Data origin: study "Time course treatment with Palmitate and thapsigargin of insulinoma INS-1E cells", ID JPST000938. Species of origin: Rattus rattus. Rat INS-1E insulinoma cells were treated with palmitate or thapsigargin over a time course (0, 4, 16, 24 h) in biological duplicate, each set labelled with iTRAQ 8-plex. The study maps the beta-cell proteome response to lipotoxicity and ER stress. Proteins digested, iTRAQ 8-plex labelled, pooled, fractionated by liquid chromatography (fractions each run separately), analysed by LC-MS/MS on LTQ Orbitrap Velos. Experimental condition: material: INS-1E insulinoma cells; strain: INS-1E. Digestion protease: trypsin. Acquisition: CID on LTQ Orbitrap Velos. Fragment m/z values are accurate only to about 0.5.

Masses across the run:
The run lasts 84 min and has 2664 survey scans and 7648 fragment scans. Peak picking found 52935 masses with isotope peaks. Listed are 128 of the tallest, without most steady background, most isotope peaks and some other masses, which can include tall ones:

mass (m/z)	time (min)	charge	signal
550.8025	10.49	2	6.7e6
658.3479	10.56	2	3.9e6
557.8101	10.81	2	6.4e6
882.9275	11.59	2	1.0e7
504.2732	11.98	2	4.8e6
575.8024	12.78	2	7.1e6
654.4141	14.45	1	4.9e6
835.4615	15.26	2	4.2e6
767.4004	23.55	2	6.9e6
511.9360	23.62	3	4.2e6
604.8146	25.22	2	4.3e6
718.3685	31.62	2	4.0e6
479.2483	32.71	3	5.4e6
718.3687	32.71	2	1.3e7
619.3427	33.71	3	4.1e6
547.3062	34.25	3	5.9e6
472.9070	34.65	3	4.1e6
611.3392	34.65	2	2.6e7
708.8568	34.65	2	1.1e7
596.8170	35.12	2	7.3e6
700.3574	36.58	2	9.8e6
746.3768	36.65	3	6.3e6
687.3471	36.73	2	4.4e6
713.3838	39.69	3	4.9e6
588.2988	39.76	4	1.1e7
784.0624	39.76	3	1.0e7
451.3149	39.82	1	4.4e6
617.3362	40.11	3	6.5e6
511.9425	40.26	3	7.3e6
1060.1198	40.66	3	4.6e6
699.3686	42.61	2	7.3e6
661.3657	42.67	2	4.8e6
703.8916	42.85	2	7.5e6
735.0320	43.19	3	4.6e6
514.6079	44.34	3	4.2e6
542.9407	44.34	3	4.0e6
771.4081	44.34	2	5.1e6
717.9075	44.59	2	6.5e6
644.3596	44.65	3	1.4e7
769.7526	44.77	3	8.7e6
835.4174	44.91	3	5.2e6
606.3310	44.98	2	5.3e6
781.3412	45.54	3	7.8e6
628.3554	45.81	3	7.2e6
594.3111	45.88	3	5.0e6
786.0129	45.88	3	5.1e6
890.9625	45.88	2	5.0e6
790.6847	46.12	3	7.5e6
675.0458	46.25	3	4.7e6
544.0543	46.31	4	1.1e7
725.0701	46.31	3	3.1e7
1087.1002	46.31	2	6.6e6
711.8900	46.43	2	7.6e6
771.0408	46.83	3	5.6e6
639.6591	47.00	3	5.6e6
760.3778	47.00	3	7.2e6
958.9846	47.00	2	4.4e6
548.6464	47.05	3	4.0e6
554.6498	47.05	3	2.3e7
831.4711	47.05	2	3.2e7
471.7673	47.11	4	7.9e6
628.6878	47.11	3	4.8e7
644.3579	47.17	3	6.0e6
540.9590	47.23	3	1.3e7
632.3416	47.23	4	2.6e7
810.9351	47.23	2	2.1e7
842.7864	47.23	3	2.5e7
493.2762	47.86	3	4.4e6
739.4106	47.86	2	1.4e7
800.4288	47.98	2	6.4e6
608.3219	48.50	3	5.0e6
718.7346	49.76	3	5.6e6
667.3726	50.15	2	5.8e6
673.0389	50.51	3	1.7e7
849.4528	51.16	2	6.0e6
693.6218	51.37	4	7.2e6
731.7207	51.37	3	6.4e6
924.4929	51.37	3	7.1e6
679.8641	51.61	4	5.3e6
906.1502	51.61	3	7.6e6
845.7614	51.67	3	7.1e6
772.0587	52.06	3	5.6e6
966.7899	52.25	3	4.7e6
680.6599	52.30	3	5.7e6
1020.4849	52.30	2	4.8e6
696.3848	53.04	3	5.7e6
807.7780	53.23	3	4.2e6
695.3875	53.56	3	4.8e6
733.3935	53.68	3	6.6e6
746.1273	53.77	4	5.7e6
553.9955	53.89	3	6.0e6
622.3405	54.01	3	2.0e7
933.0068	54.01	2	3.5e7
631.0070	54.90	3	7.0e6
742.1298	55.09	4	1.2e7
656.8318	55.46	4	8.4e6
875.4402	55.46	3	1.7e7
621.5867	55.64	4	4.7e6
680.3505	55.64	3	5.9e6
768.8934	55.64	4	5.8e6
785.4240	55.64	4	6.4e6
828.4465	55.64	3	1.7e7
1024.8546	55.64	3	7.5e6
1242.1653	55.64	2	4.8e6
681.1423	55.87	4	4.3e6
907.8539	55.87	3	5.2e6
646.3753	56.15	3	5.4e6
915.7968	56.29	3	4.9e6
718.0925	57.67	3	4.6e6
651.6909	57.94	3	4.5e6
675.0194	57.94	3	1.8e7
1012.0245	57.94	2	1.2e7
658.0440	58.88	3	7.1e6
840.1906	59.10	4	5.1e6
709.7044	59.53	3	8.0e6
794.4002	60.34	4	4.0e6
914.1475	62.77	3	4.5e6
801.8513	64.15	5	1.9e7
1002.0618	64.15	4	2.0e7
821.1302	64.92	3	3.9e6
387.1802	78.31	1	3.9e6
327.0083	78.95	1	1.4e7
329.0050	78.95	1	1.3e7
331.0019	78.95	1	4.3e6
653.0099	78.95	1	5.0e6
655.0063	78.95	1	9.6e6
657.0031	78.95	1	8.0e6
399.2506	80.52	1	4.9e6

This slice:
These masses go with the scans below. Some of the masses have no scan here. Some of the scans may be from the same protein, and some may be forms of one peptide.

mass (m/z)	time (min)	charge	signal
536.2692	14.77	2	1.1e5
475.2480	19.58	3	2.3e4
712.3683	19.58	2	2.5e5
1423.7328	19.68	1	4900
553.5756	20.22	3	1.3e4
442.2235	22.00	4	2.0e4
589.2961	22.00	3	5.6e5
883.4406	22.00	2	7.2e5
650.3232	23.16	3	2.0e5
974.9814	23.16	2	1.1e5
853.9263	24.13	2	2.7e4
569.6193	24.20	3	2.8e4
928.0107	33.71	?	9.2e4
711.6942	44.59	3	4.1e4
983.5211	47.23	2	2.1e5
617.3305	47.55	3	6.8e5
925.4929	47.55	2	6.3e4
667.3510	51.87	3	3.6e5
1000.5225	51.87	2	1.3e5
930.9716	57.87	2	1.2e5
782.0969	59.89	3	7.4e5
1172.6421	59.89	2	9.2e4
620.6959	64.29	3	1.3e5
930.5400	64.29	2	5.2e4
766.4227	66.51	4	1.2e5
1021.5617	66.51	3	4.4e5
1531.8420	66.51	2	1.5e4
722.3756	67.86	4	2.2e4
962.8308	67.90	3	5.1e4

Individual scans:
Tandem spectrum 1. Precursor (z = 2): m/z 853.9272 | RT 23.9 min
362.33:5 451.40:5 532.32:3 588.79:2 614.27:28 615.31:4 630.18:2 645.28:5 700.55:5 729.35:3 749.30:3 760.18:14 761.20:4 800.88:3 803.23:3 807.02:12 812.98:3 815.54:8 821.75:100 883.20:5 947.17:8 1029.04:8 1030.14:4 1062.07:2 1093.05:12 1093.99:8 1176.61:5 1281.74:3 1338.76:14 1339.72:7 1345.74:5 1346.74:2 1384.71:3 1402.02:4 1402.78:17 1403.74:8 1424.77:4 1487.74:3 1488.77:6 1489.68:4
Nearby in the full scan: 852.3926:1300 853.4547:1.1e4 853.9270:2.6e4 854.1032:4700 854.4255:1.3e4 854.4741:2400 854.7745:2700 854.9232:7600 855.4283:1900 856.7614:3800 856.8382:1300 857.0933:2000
Candidates, best first:
#1 [iTRAQ8plex]-GPGEDAM[Oxidation]DYK[iTRAQ8plex] (0.99)
Source protein: RAC-beta serine/threonine-protein kinase (Akt2, P47197, Rattus norvegicus)
Assigned peaks: 362.33 [b1], 451.40 [y1], 614.27 [y2], 615.31 [y2+i], 645.28 [b4], 729.35 [y3], 760.18 [b5], 761.20 [b5+i], 1093.05 [b8], 1093.99 [b8+i], 1345.74 [y9], 1346.74 [y9+i]

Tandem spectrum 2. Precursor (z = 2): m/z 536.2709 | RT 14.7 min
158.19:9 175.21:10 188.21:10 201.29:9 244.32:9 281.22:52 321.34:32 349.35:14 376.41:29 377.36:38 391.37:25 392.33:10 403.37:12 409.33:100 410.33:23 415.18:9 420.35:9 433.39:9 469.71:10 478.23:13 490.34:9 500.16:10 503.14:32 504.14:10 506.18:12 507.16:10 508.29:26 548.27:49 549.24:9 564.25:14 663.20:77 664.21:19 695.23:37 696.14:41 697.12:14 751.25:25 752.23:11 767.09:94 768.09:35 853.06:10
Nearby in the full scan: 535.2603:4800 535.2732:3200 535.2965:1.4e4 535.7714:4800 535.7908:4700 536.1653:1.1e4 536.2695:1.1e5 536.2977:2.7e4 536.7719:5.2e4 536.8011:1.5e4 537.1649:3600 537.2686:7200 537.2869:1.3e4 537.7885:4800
Candidates, best first:
#1 [iTRAQ8plex]-AGDDFSR (0.98)
Source protein: Apoptosis regulator Bcl-2 (Bcl2, P49950, Rattus norvegicus)
Assigned peaks: 175.21 [y1], 376.41 [b1], 409.33 [y3], 410.33 [y3+i], 415.18 [b2-H2O], 433.39 [b2], 506.18 [y4-H2O], 548.27 [b3], 549.24 [b3+i], 663.20 [b4], 664.21 [b4+i], 696.14 [y6], 697.12 [y6+i]

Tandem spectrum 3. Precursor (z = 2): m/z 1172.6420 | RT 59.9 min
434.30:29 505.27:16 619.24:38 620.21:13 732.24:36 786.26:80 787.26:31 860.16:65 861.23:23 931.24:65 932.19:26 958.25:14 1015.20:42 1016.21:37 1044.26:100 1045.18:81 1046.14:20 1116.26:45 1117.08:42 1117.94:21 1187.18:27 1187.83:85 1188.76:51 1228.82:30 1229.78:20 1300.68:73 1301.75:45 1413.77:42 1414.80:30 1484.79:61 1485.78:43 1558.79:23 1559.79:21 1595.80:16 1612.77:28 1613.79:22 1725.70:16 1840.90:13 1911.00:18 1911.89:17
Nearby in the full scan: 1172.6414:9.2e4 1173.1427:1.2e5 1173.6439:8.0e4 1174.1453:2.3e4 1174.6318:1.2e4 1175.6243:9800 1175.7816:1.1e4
Candidates, best first:
#1 [iTRAQ8plex]-EANLQALIATGGDINAAIER (0.99)
Source protein: Ubiquilin-1 (Ubqln1, Q9JJP9, Rattus norvegicus)
Assigned peaks: 434.30 [b1], 505.27 [b2], 619.24 [b3], 620.21 [b3+i], 732.24 [b4], 786.26 [y7], 787.26 [y7+i], 860.16 [b5], 861.23 [b5+i], 931.24 [b6], 932.19 [b6+i], 958.25 [y9], 1015.20 [y10], 1044.26 [b7], 1045.18 [b7+i], 1116.26 [y11], 1187.18 [y12], 1228.82 [b9], 1229.78 [b9+i], 1300.68 [y13], 1301.75 [y13+i], 1413.77 [y14], 1414.80 [y14+i], 1484.79 [y15], 1485.78 [y15+i], 1558.79 [b13], 1559.79 [b13+i], 1595.80 [y16-NH3], 1612.77 [y16], 1613.79 [y16+i], 1725.70 [y17], 1911.00 [y19], 1911.89 [y19+i]

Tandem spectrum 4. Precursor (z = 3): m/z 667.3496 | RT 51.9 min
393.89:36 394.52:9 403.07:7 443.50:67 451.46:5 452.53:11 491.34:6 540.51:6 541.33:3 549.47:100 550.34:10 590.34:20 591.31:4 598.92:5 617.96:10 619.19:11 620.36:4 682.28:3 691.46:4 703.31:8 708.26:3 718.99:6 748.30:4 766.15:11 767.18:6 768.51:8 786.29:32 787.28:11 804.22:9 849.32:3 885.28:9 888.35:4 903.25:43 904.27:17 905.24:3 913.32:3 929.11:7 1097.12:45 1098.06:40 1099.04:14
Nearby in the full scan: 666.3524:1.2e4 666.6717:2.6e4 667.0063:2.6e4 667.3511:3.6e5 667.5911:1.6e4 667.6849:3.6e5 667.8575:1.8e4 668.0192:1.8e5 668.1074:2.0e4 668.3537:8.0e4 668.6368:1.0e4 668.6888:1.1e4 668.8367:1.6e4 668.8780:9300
Candidates, best first:
#1 [iTRAQ8plex]-N[Deamidated]AVITVPAYFNDSQR (0.95)
Source protein: Stress-70 protein, mitochondrial (Hspa9, P48721, Rattus norvegicus) (or a close relative)
Assigned peaks: 549.47 [y9²⁺], 590.34 [b3 or y10-NH3²⁺], 598.92 [y10²⁺], 617.96 [b9²⁺], 619.19 [y5], 620.36 [y5+i], 682.28 [b10-H2O²⁺], 691.46 [b10²⁺], 703.31 [b4], 766.15 [y6], 767.18 [y6+i], 786.29 [b5-H2O], 804.22 [b5], 849.32 [b13²⁺], 885.28 [b6-H2O], 903.25 [b6], 904.27 [b6+i], 913.32 [b14²⁺], 929.11 [y7], 1097.12 [y9], 1098.06 [y9+i]

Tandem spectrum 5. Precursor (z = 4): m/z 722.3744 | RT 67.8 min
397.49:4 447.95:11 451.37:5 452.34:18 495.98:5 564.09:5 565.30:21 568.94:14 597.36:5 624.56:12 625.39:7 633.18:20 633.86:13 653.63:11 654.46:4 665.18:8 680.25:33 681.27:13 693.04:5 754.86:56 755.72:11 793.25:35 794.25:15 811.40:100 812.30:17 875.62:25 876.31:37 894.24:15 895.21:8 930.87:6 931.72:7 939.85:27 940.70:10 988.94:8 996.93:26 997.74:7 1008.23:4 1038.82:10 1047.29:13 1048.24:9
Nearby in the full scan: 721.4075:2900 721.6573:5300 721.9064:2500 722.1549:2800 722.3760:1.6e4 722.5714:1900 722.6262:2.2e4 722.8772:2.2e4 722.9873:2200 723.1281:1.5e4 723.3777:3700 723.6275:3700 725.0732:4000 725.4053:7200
Candidates, best first:
#1 [iTRAQ8plex]-FIDITNQEISDLEEIGFGRETR (0.99)
Source protein: Crystallin beta-gamma domain containing 3 (Crybg3, M0RDY6, Rattus norvegicus)
Assigned peaks: 452.34 [b1], 565.30 [b2], 568.94 [b7²⁺], 597.36 [y10²⁺], 653.63 [y11²⁺], 665.18 [y17³⁺], 680.25 [b3], 681.27 [b3+i], 754.86 [y13²⁺], 793.25 [b4], 794.25 [b4+i], 811.40 [y14²⁺], 875.62 [y15²⁺], 894.24 [b5], 895.21 [b5+i], 930.87 [y16-H2O²⁺], 939.85 [y16²⁺], 996.93 [y17²⁺], 1047.29 [y18²⁺ or y9-NH3]

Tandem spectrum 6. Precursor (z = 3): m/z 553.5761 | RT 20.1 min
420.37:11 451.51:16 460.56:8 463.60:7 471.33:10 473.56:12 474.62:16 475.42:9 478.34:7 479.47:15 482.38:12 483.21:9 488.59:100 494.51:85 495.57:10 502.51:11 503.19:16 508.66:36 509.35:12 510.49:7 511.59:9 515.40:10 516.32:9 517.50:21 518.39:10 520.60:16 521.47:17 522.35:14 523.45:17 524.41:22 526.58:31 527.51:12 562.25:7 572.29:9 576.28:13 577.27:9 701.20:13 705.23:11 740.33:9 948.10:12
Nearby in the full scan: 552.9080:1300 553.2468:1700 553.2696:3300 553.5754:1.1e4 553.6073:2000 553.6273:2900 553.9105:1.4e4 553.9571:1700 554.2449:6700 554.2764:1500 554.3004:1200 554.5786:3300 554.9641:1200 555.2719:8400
Candidates, best first: none found

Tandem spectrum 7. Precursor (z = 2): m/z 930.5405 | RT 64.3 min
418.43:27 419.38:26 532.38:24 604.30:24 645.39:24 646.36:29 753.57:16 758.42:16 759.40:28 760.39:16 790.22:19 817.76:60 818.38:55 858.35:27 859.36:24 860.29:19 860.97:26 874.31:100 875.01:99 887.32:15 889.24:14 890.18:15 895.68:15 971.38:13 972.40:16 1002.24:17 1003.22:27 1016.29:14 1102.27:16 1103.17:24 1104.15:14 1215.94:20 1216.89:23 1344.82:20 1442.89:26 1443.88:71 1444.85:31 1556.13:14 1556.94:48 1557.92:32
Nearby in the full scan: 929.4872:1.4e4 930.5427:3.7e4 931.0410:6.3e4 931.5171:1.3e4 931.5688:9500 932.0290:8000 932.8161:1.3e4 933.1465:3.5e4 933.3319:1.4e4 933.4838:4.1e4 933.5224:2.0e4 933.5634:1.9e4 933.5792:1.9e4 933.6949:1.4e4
Candidates, best first:
#1 [iTRAQ8plex]-IVELVIVADNSEVR (0.90)
Source protein: Disintegrin and metalloproteinase domain-containing protein 15 (Adam15, Q9QYV0, Rattus norvegicus)
Assigned peaks: 418.43 [b1], 604.30 [y5], 646.36 [b3], 759.40 [b4], 760.39 [b4+i], 790.22 [y7], 858.35 [b5], 889.24 [y8], 971.38 [b6], 1442.89 [y13]

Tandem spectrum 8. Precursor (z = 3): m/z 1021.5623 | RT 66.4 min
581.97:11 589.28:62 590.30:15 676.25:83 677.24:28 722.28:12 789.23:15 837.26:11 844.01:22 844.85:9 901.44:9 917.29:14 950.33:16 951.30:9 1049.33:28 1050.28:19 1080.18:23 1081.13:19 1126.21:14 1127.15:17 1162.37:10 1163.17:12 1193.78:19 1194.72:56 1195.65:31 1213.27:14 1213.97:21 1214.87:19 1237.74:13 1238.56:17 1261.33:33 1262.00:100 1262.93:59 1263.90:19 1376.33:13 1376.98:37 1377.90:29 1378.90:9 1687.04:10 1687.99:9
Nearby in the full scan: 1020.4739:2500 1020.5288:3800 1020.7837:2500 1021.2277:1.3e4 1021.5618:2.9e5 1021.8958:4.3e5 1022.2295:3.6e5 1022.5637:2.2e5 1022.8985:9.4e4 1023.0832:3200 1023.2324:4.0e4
Candidates, best first:
#1 [iTRAQ8plex]-ANFAELVLVDPSPVLIYQISPSETR (0.99)
Source protein: Squalene monooxygenase (Sqle, P52020, Rattus norvegicus)
Assigned peaks: 589.28 [y5], 590.30 [y5+i], 676.25 [y6], 677.24 [y6+i], 789.23 [y7], 837.26 [b5], 844.01 [y15²⁺], 901.44 [y16²⁺], 917.29 [y8], 950.33 [b6], 951.30 [b6+i], 1049.33 [b7], 1050.28 [b7+i], 1080.18 [y9], 1081.13 [y9+i], 1162.37 [b8], 1213.97 [y22²⁺], 1237.74 [b20²⁺], 1261.33 [b9]

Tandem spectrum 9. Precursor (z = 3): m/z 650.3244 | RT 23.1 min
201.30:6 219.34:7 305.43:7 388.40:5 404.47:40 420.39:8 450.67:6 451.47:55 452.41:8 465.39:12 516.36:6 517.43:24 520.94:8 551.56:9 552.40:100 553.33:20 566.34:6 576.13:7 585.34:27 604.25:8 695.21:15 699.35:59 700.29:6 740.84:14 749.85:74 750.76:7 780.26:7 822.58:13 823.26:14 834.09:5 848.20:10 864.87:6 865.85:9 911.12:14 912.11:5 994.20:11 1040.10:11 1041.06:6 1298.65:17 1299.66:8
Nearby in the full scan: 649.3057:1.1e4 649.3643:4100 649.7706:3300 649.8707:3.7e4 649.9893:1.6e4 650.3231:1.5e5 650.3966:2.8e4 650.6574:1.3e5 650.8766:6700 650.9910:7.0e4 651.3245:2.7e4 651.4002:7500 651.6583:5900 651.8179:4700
Candidates, best first:
#1 [iTRAQ8plex]-C[Carbamidomethyl]TESEEEEVTK[iTRAQ8plex] (0.99)
Source protein: Ubiquitin carboxyl-terminal hydrolase (Usp14, Q5U2N2, Rattus norvegicus)
Assigned peaks: 451.47 [y1], 452.41 [y1+i], 465.39 [b1], 520.94 [b6²⁺], 552.40 [y2], 553.33 [y2+i], 566.34 [b2], 585.34 [b7²⁺], 695.21 [b3], 699.35 [b9²⁺], 740.84 [b10-H2O²⁺], 749.85 [b10²⁺], 780.26 [y4], 1298.65 [b8], 1299.66 [b8+i]

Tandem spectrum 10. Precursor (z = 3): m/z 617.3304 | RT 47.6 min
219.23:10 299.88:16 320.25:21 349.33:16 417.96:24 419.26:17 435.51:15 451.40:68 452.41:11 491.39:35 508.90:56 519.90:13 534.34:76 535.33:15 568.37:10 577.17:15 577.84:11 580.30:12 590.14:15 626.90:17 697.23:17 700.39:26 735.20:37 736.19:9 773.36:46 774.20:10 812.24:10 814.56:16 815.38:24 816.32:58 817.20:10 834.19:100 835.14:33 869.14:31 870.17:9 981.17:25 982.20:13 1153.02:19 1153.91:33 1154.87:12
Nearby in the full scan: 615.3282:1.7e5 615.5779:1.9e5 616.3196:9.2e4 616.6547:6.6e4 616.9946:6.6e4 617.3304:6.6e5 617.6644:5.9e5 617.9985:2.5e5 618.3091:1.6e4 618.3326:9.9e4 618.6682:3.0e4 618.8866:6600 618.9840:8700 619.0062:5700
Candidates, best first:
#1 [iTRAQ8plex]-SVDEVFGDVM[Oxidation]K[iTRAQ8plex] (0.99)
Source protein: UMP-CMP kinase (Cmpk1, Q4KM73, Rattus norvegicus)
Assigned peaks: 349.33 [y3²⁺], 417.96 [b5²⁺], 435.51 [y5²⁺], 451.40 [y1], 452.41 [y1+i], 491.39 [b6²⁺], 508.90 [y6²⁺], 519.90 [b7²⁺], 568.37 [b8-H2O²⁺], 577.17 [b8²⁺], 580.30 [y2-H2O], 626.90 [b9²⁺], 697.23 [y3], 700.39 [b10²⁺], 735.20 [b4], 736.19 [b4+i], 812.24 [y4], 816.32 [b5-H2O], 817.20 [b5-H2O+i], 834.19 [b5], 835.14 [b5+i], 869.14 [y5], 870.17 [y5+i], 981.17 [b6], 982.20 [b6+i]

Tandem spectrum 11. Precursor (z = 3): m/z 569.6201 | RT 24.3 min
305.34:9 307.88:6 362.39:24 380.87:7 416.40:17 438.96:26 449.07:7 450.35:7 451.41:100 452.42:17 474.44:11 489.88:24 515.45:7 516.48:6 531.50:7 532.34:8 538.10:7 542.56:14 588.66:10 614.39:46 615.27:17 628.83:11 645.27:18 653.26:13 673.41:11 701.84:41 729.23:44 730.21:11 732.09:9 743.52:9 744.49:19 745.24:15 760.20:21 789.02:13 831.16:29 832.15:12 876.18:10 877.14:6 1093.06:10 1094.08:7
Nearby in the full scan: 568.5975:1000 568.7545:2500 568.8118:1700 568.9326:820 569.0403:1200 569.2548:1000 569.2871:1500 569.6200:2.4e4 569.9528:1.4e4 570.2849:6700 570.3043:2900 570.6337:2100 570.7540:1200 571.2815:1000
Same neutral mass as scan 1, at another charge and at about the same time. Shared peaks include that scan's b4, b5, y1, y2 and y3.
Candidates, best first:
#1 [iTRAQ8plex]-GPGEDAM[Oxidation]DYK[iTRAQ8plex] (0.99)
Source protein: RAC-beta serine/threonine-protein kinase (Akt2, P47197, Rattus norvegicus)
Assigned peaks: 307.88 [y2²⁺], 380.87 [b5²⁺], 416.40 [b6²⁺], 438.96 [y4²⁺], 451.41 [y1], 452.42 [y1+i], 474.44 [y5²⁺], 489.88 [b7²⁺], 531.50 [y6²⁺], 538.10 [b8-H2O²⁺], 614.39 [y2], 615.27 [y2+i], 628.83 [b9²⁺], 645.27 [b4], 673.41 [y9²⁺], 729.23 [y3], 730.21 [y3+i], 760.20 [b5], 831.16 [b6], 832.15 [b6+i], 876.18 [y4], 877.14 [y4+i]

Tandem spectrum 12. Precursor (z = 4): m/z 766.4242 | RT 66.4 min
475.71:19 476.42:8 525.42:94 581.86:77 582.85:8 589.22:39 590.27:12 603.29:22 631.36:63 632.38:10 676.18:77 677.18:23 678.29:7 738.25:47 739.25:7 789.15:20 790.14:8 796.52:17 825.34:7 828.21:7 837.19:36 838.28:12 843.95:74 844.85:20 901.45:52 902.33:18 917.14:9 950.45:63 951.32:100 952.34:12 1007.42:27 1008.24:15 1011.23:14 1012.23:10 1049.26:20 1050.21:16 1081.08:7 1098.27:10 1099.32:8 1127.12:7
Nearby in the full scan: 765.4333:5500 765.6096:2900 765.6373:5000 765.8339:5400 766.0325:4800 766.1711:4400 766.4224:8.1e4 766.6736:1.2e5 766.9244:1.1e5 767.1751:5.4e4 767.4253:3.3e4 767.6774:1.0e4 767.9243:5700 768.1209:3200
The same neutral mass as scan 8, at another charge and at about the same time. The peaks in common include scan 8's b6, b7, y5, y6, y7, y8, y15²⁺ and y16²⁺.
Candidates, best first:
#1 [iTRAQ8plex]-ANFAELVLVDPSPVLIYQISPSETR (0.90)
Source protein: Squalene monooxygenase (Sqle, P52020, Rattus norvegicus)
Assigned peaks: 475.71 [b6²⁺], 581.86 [b8²⁺], 589.22 [y5], 590.27 [y5+i], 631.36 [b9²⁺], 676.18 [y6], 677.18 [y6+i], 789.15 [y7], 790.14 [y7+i], 837.19 [b5], 838.28 [b5+i], 843.95 [y15²⁺], 901.45 [y16²⁺], 917.14 [y8], 950.45 [b6], 951.32 [y17²⁺], 1007.42 [y18²⁺], 1049.26 [b7], 1050.21 [b7+i]

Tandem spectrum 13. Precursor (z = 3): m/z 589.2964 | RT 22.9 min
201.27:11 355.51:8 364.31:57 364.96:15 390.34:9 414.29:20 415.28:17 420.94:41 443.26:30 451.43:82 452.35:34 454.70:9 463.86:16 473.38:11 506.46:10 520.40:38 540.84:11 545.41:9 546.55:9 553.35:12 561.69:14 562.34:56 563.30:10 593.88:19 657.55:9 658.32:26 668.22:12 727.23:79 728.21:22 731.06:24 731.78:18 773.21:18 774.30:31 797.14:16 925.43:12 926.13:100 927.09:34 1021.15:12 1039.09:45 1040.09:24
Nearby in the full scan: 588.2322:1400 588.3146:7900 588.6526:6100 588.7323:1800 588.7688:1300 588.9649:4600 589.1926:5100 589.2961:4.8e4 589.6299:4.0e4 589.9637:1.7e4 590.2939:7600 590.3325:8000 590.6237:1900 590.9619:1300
Candidates, best first:
#1 [iTRAQ8plex]-M[Oxidation]TDEEIM[Oxidation]EK[iTRAQ8plex] (0.99)
Source protein: Serine/threonine-protein kinase PAK 2 (Pak2, Q64303, Rattus norvegicus)
Assigned peaks: 364.31 [y3²⁺], 420.94 [y4²⁺], 451.43 [y1], 452.35 [y1+i], 454.70 [b5-H2O²⁺], 463.86 [b5²⁺], 520.40 [b6²⁺], 540.84 [y6-H2O²⁺], 593.88 [b7²⁺], 657.55 [y8²⁺], 658.32 [b8²⁺], 668.22 [b3], 727.23 [y3], 728.21 [y3+i], 797.14 [b4], 926.13 [b5], 927.09 [b5+i], 1039.09 [b6], 1040.09 [b6+i]

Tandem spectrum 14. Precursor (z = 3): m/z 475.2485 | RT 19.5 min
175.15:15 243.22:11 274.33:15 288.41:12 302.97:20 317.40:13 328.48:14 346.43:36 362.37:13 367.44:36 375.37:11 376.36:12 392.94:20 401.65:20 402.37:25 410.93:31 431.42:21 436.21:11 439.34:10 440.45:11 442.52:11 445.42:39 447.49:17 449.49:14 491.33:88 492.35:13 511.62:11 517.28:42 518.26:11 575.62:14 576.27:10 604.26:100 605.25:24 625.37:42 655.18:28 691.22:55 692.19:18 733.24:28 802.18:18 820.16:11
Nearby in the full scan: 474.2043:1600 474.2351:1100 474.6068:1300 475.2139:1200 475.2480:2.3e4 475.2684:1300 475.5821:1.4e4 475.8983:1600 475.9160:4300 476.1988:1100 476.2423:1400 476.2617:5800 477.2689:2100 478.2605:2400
Candidates, best first:
#1 [iTRAQ8plex]-GELESSDQVR (0.99)
Source protein: Ribosome-binding protein 1 (Rrbp1, F1M853, Rattus norvegicus)
Assigned peaks: 175.15 [y1], 274.33 [y2], 302.97 [y5²⁺ or b3²⁺], 346.43 [y6²⁺], 362.37 [b1], 367.44 [b4²⁺], 410.93 [y7²⁺ or b5²⁺], 445.42 [b6-H2O²⁺], 491.33 [b2], 492.35 [b2+i], 511.62 [b7²⁺], 517.28 [y4], 518.26 [y4+i], 576.27 [a3 or b8²⁺], 604.26 [y5 or b3], 625.37 [b9²⁺], 691.22 [y6], 692.19 [y6+i], 733.24 [b4]

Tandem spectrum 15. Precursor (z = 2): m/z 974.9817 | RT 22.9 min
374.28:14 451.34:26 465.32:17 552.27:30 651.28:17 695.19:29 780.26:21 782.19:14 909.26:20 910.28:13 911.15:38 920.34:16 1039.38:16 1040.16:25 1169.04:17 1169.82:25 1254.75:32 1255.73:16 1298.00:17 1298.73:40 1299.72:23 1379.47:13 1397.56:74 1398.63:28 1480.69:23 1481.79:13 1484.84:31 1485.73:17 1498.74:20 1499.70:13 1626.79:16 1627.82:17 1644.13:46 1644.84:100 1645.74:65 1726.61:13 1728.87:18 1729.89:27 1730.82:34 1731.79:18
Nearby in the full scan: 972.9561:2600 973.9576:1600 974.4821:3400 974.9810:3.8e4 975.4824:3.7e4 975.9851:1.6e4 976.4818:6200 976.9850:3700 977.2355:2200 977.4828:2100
The same neutral mass as scan 9, at another charge and at about the same time. Shared peaks include scan 9's b1, b3, b8, y1, y2 and y4.
Candidates, best first:
#1 [iTRAQ8plex]-C[Carbamidomethyl]TESEEEEVTK[iTRAQ8plex] (0.99)
Source protein: Ubiquitin carboxyl-terminal hydrolase (Usp14, Q5U2N2, Rattus norvegicus)
Assigned peaks: 451.34 [y1], 465.32 [b1], 552.27 [y2], 651.28 [y3], 695.19 [b3], 780.26 [y4], 782.19 [b4], 909.26 [y5], 910.28 [y5+i], 911.15 [b5], 1254.75 [y8], 1255.73 [y8+i], 1298.73 [b8], 1299.72 [b8+i], 1379.47 [b9-H2O], 1397.56 [b9], 1398.63 [b9+i], 1480.69 [b10-H2O], 1481.79 [b10-H2O+i], 1484.84 [y10], 1485.73 [y10+i], 1498.74 [b10], 1499.70 [b10+i]

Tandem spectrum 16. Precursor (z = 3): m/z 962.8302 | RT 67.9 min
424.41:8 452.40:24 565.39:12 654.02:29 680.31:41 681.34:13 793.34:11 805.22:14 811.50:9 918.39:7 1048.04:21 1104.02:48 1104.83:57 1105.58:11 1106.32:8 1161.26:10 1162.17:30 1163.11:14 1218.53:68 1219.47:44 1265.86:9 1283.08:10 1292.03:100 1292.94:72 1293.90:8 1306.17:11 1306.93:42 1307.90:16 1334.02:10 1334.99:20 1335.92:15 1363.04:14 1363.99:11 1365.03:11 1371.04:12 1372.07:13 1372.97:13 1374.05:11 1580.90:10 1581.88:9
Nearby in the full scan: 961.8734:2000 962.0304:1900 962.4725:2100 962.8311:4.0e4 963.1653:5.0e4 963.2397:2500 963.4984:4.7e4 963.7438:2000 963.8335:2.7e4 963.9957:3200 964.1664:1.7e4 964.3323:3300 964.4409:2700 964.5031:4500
The same neutral mass as scan 5, in a different charge state and at about the same time. The peaks in common include scan 5's b1, b2, b3, b4, y11²⁺ and y14²⁺.
Candidates, best first:
#1 [iTRAQ8plex]-FIDITNQEISDLEEIGFGRETR (0.90)
Source protein: Crystallin beta-gamma domain containing 3 (Crybg3, M0RDY6, Rattus norvegicus)
Assigned peaks: 424.41 [a1], 452.40 [b1], 565.39 [b2], 654.02 [y11²⁺], 680.31 [b3], 681.34 [b3+i], 793.34 [b4], 811.50 [y14²⁺], 918.39 [y8-NH3], 1104.02 [y19²⁺], 1218.53 [y21²⁺], 1265.86 [b8], 1306.17 [b20²⁺], 1580.90 [b11], 1581.88 [b11+i]

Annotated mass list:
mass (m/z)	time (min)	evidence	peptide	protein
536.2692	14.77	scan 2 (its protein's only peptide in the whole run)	[iTRAQ8plex]-AGDDFSR	Bcl2 (rests on one peptide)
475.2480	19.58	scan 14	[iTRAQ8plex]-GELESSDQVR	Rrbp1
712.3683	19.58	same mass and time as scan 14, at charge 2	[iTRAQ8plex]-GELESSDQVR	Rrbp1
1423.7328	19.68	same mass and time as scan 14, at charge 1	[iTRAQ8plex]-GELESSDQVR	Rrbp1
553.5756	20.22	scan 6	not assigned	-
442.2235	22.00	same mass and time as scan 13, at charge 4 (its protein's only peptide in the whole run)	[iTRAQ8plex]-M[Oxidation]TDEEIM[Oxidation]EK[iTRAQ8plex]	Pak2 (rests on one peptide)
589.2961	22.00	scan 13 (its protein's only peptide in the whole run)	[iTRAQ8plex]-M[Oxidation]TDEEIM[Oxidation]EK[iTRAQ8plex]	Pak2 (rests on one peptide)
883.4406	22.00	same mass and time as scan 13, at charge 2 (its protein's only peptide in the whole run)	[iTRAQ8plex]-M[Oxidation]TDEEIM[Oxidation]EK[iTRAQ8plex]	Pak2 (rests on one peptide)
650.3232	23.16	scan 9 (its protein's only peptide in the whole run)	[iTRAQ8plex]-C[Carbamidomethyl]TESEEEEVTK[iTRAQ8plex]	Usp14 (rests on one peptide)
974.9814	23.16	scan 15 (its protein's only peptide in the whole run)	[iTRAQ8plex]-C[Carbamidomethyl]TESEEEEVTK[iTRAQ8plex]	Usp14 (rests on one peptide)
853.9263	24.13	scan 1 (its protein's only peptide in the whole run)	[iTRAQ8plex]-GPGEDAM[Oxidation]DYK[iTRAQ8plex]	Akt2 (rests on one peptide)
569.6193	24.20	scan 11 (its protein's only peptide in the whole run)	[iTRAQ8plex]-GPGEDAM[Oxidation]DYK[iTRAQ8plex]	Akt2 (rests on one peptide)
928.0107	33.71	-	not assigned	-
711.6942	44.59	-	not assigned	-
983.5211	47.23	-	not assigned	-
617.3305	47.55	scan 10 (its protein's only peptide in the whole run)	[iTRAQ8plex]-SVDEVFGDVM[Oxidation]K[iTRAQ8plex]	Cmpk1 (rests on one peptide)
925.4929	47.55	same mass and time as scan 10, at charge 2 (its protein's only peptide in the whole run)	[iTRAQ8plex]-SVDEVFGDVM[Oxidation]K[iTRAQ8plex]	Cmpk1 (rests on one peptide)
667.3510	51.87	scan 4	[iTRAQ8plex]-N[Deamidated]AVITVPAYFNDSQR	Hspa9 (or a close relative)
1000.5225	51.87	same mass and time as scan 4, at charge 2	[iTRAQ8plex]-N[Deamidated]AVITVPAYFNDSQR	Hspa9 (or a close relative)
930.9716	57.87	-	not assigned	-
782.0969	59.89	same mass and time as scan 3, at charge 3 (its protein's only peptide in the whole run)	[iTRAQ8plex]-EANLQALIATGGDINAAIER	Ubqln1 (rests on one peptide)
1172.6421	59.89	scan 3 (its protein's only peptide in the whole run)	[iTRAQ8plex]-EANLQALIATGGDINAAIER	Ubqln1 (rests on one peptide)
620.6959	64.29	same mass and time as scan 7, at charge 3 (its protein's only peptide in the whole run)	[iTRAQ8plex]-IVELVIVADNSEVR	Adam15 (rests on one peptide)
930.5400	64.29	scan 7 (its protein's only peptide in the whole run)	[iTRAQ8plex]-IVELVIVADNSEVR	Adam15 (rests on one peptide)
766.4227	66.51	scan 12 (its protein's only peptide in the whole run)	[iTRAQ8plex]-ANFAELVLVDPSPVLIYQISPSETR	Sqle (rests on one peptide)
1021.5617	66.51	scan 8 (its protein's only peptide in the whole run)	[iTRAQ8plex]-ANFAELVLVDPSPVLIYQISPSETR	Sqle (rests on one peptide)
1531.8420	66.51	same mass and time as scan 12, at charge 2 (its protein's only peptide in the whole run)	[iTRAQ8plex]-ANFAELVLVDPSPVLIYQISPSETR	Sqle (rests on one peptide)
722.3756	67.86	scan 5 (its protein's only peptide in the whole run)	[iTRAQ8plex]-FIDITNQEISDLEEIGFGRETR	Crybg3 (rests on one peptide)
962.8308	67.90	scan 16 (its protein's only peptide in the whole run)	[iTRAQ8plex]-FIDITNQEISDLEEIGFGRETR	Crybg3 (rests on one peptide)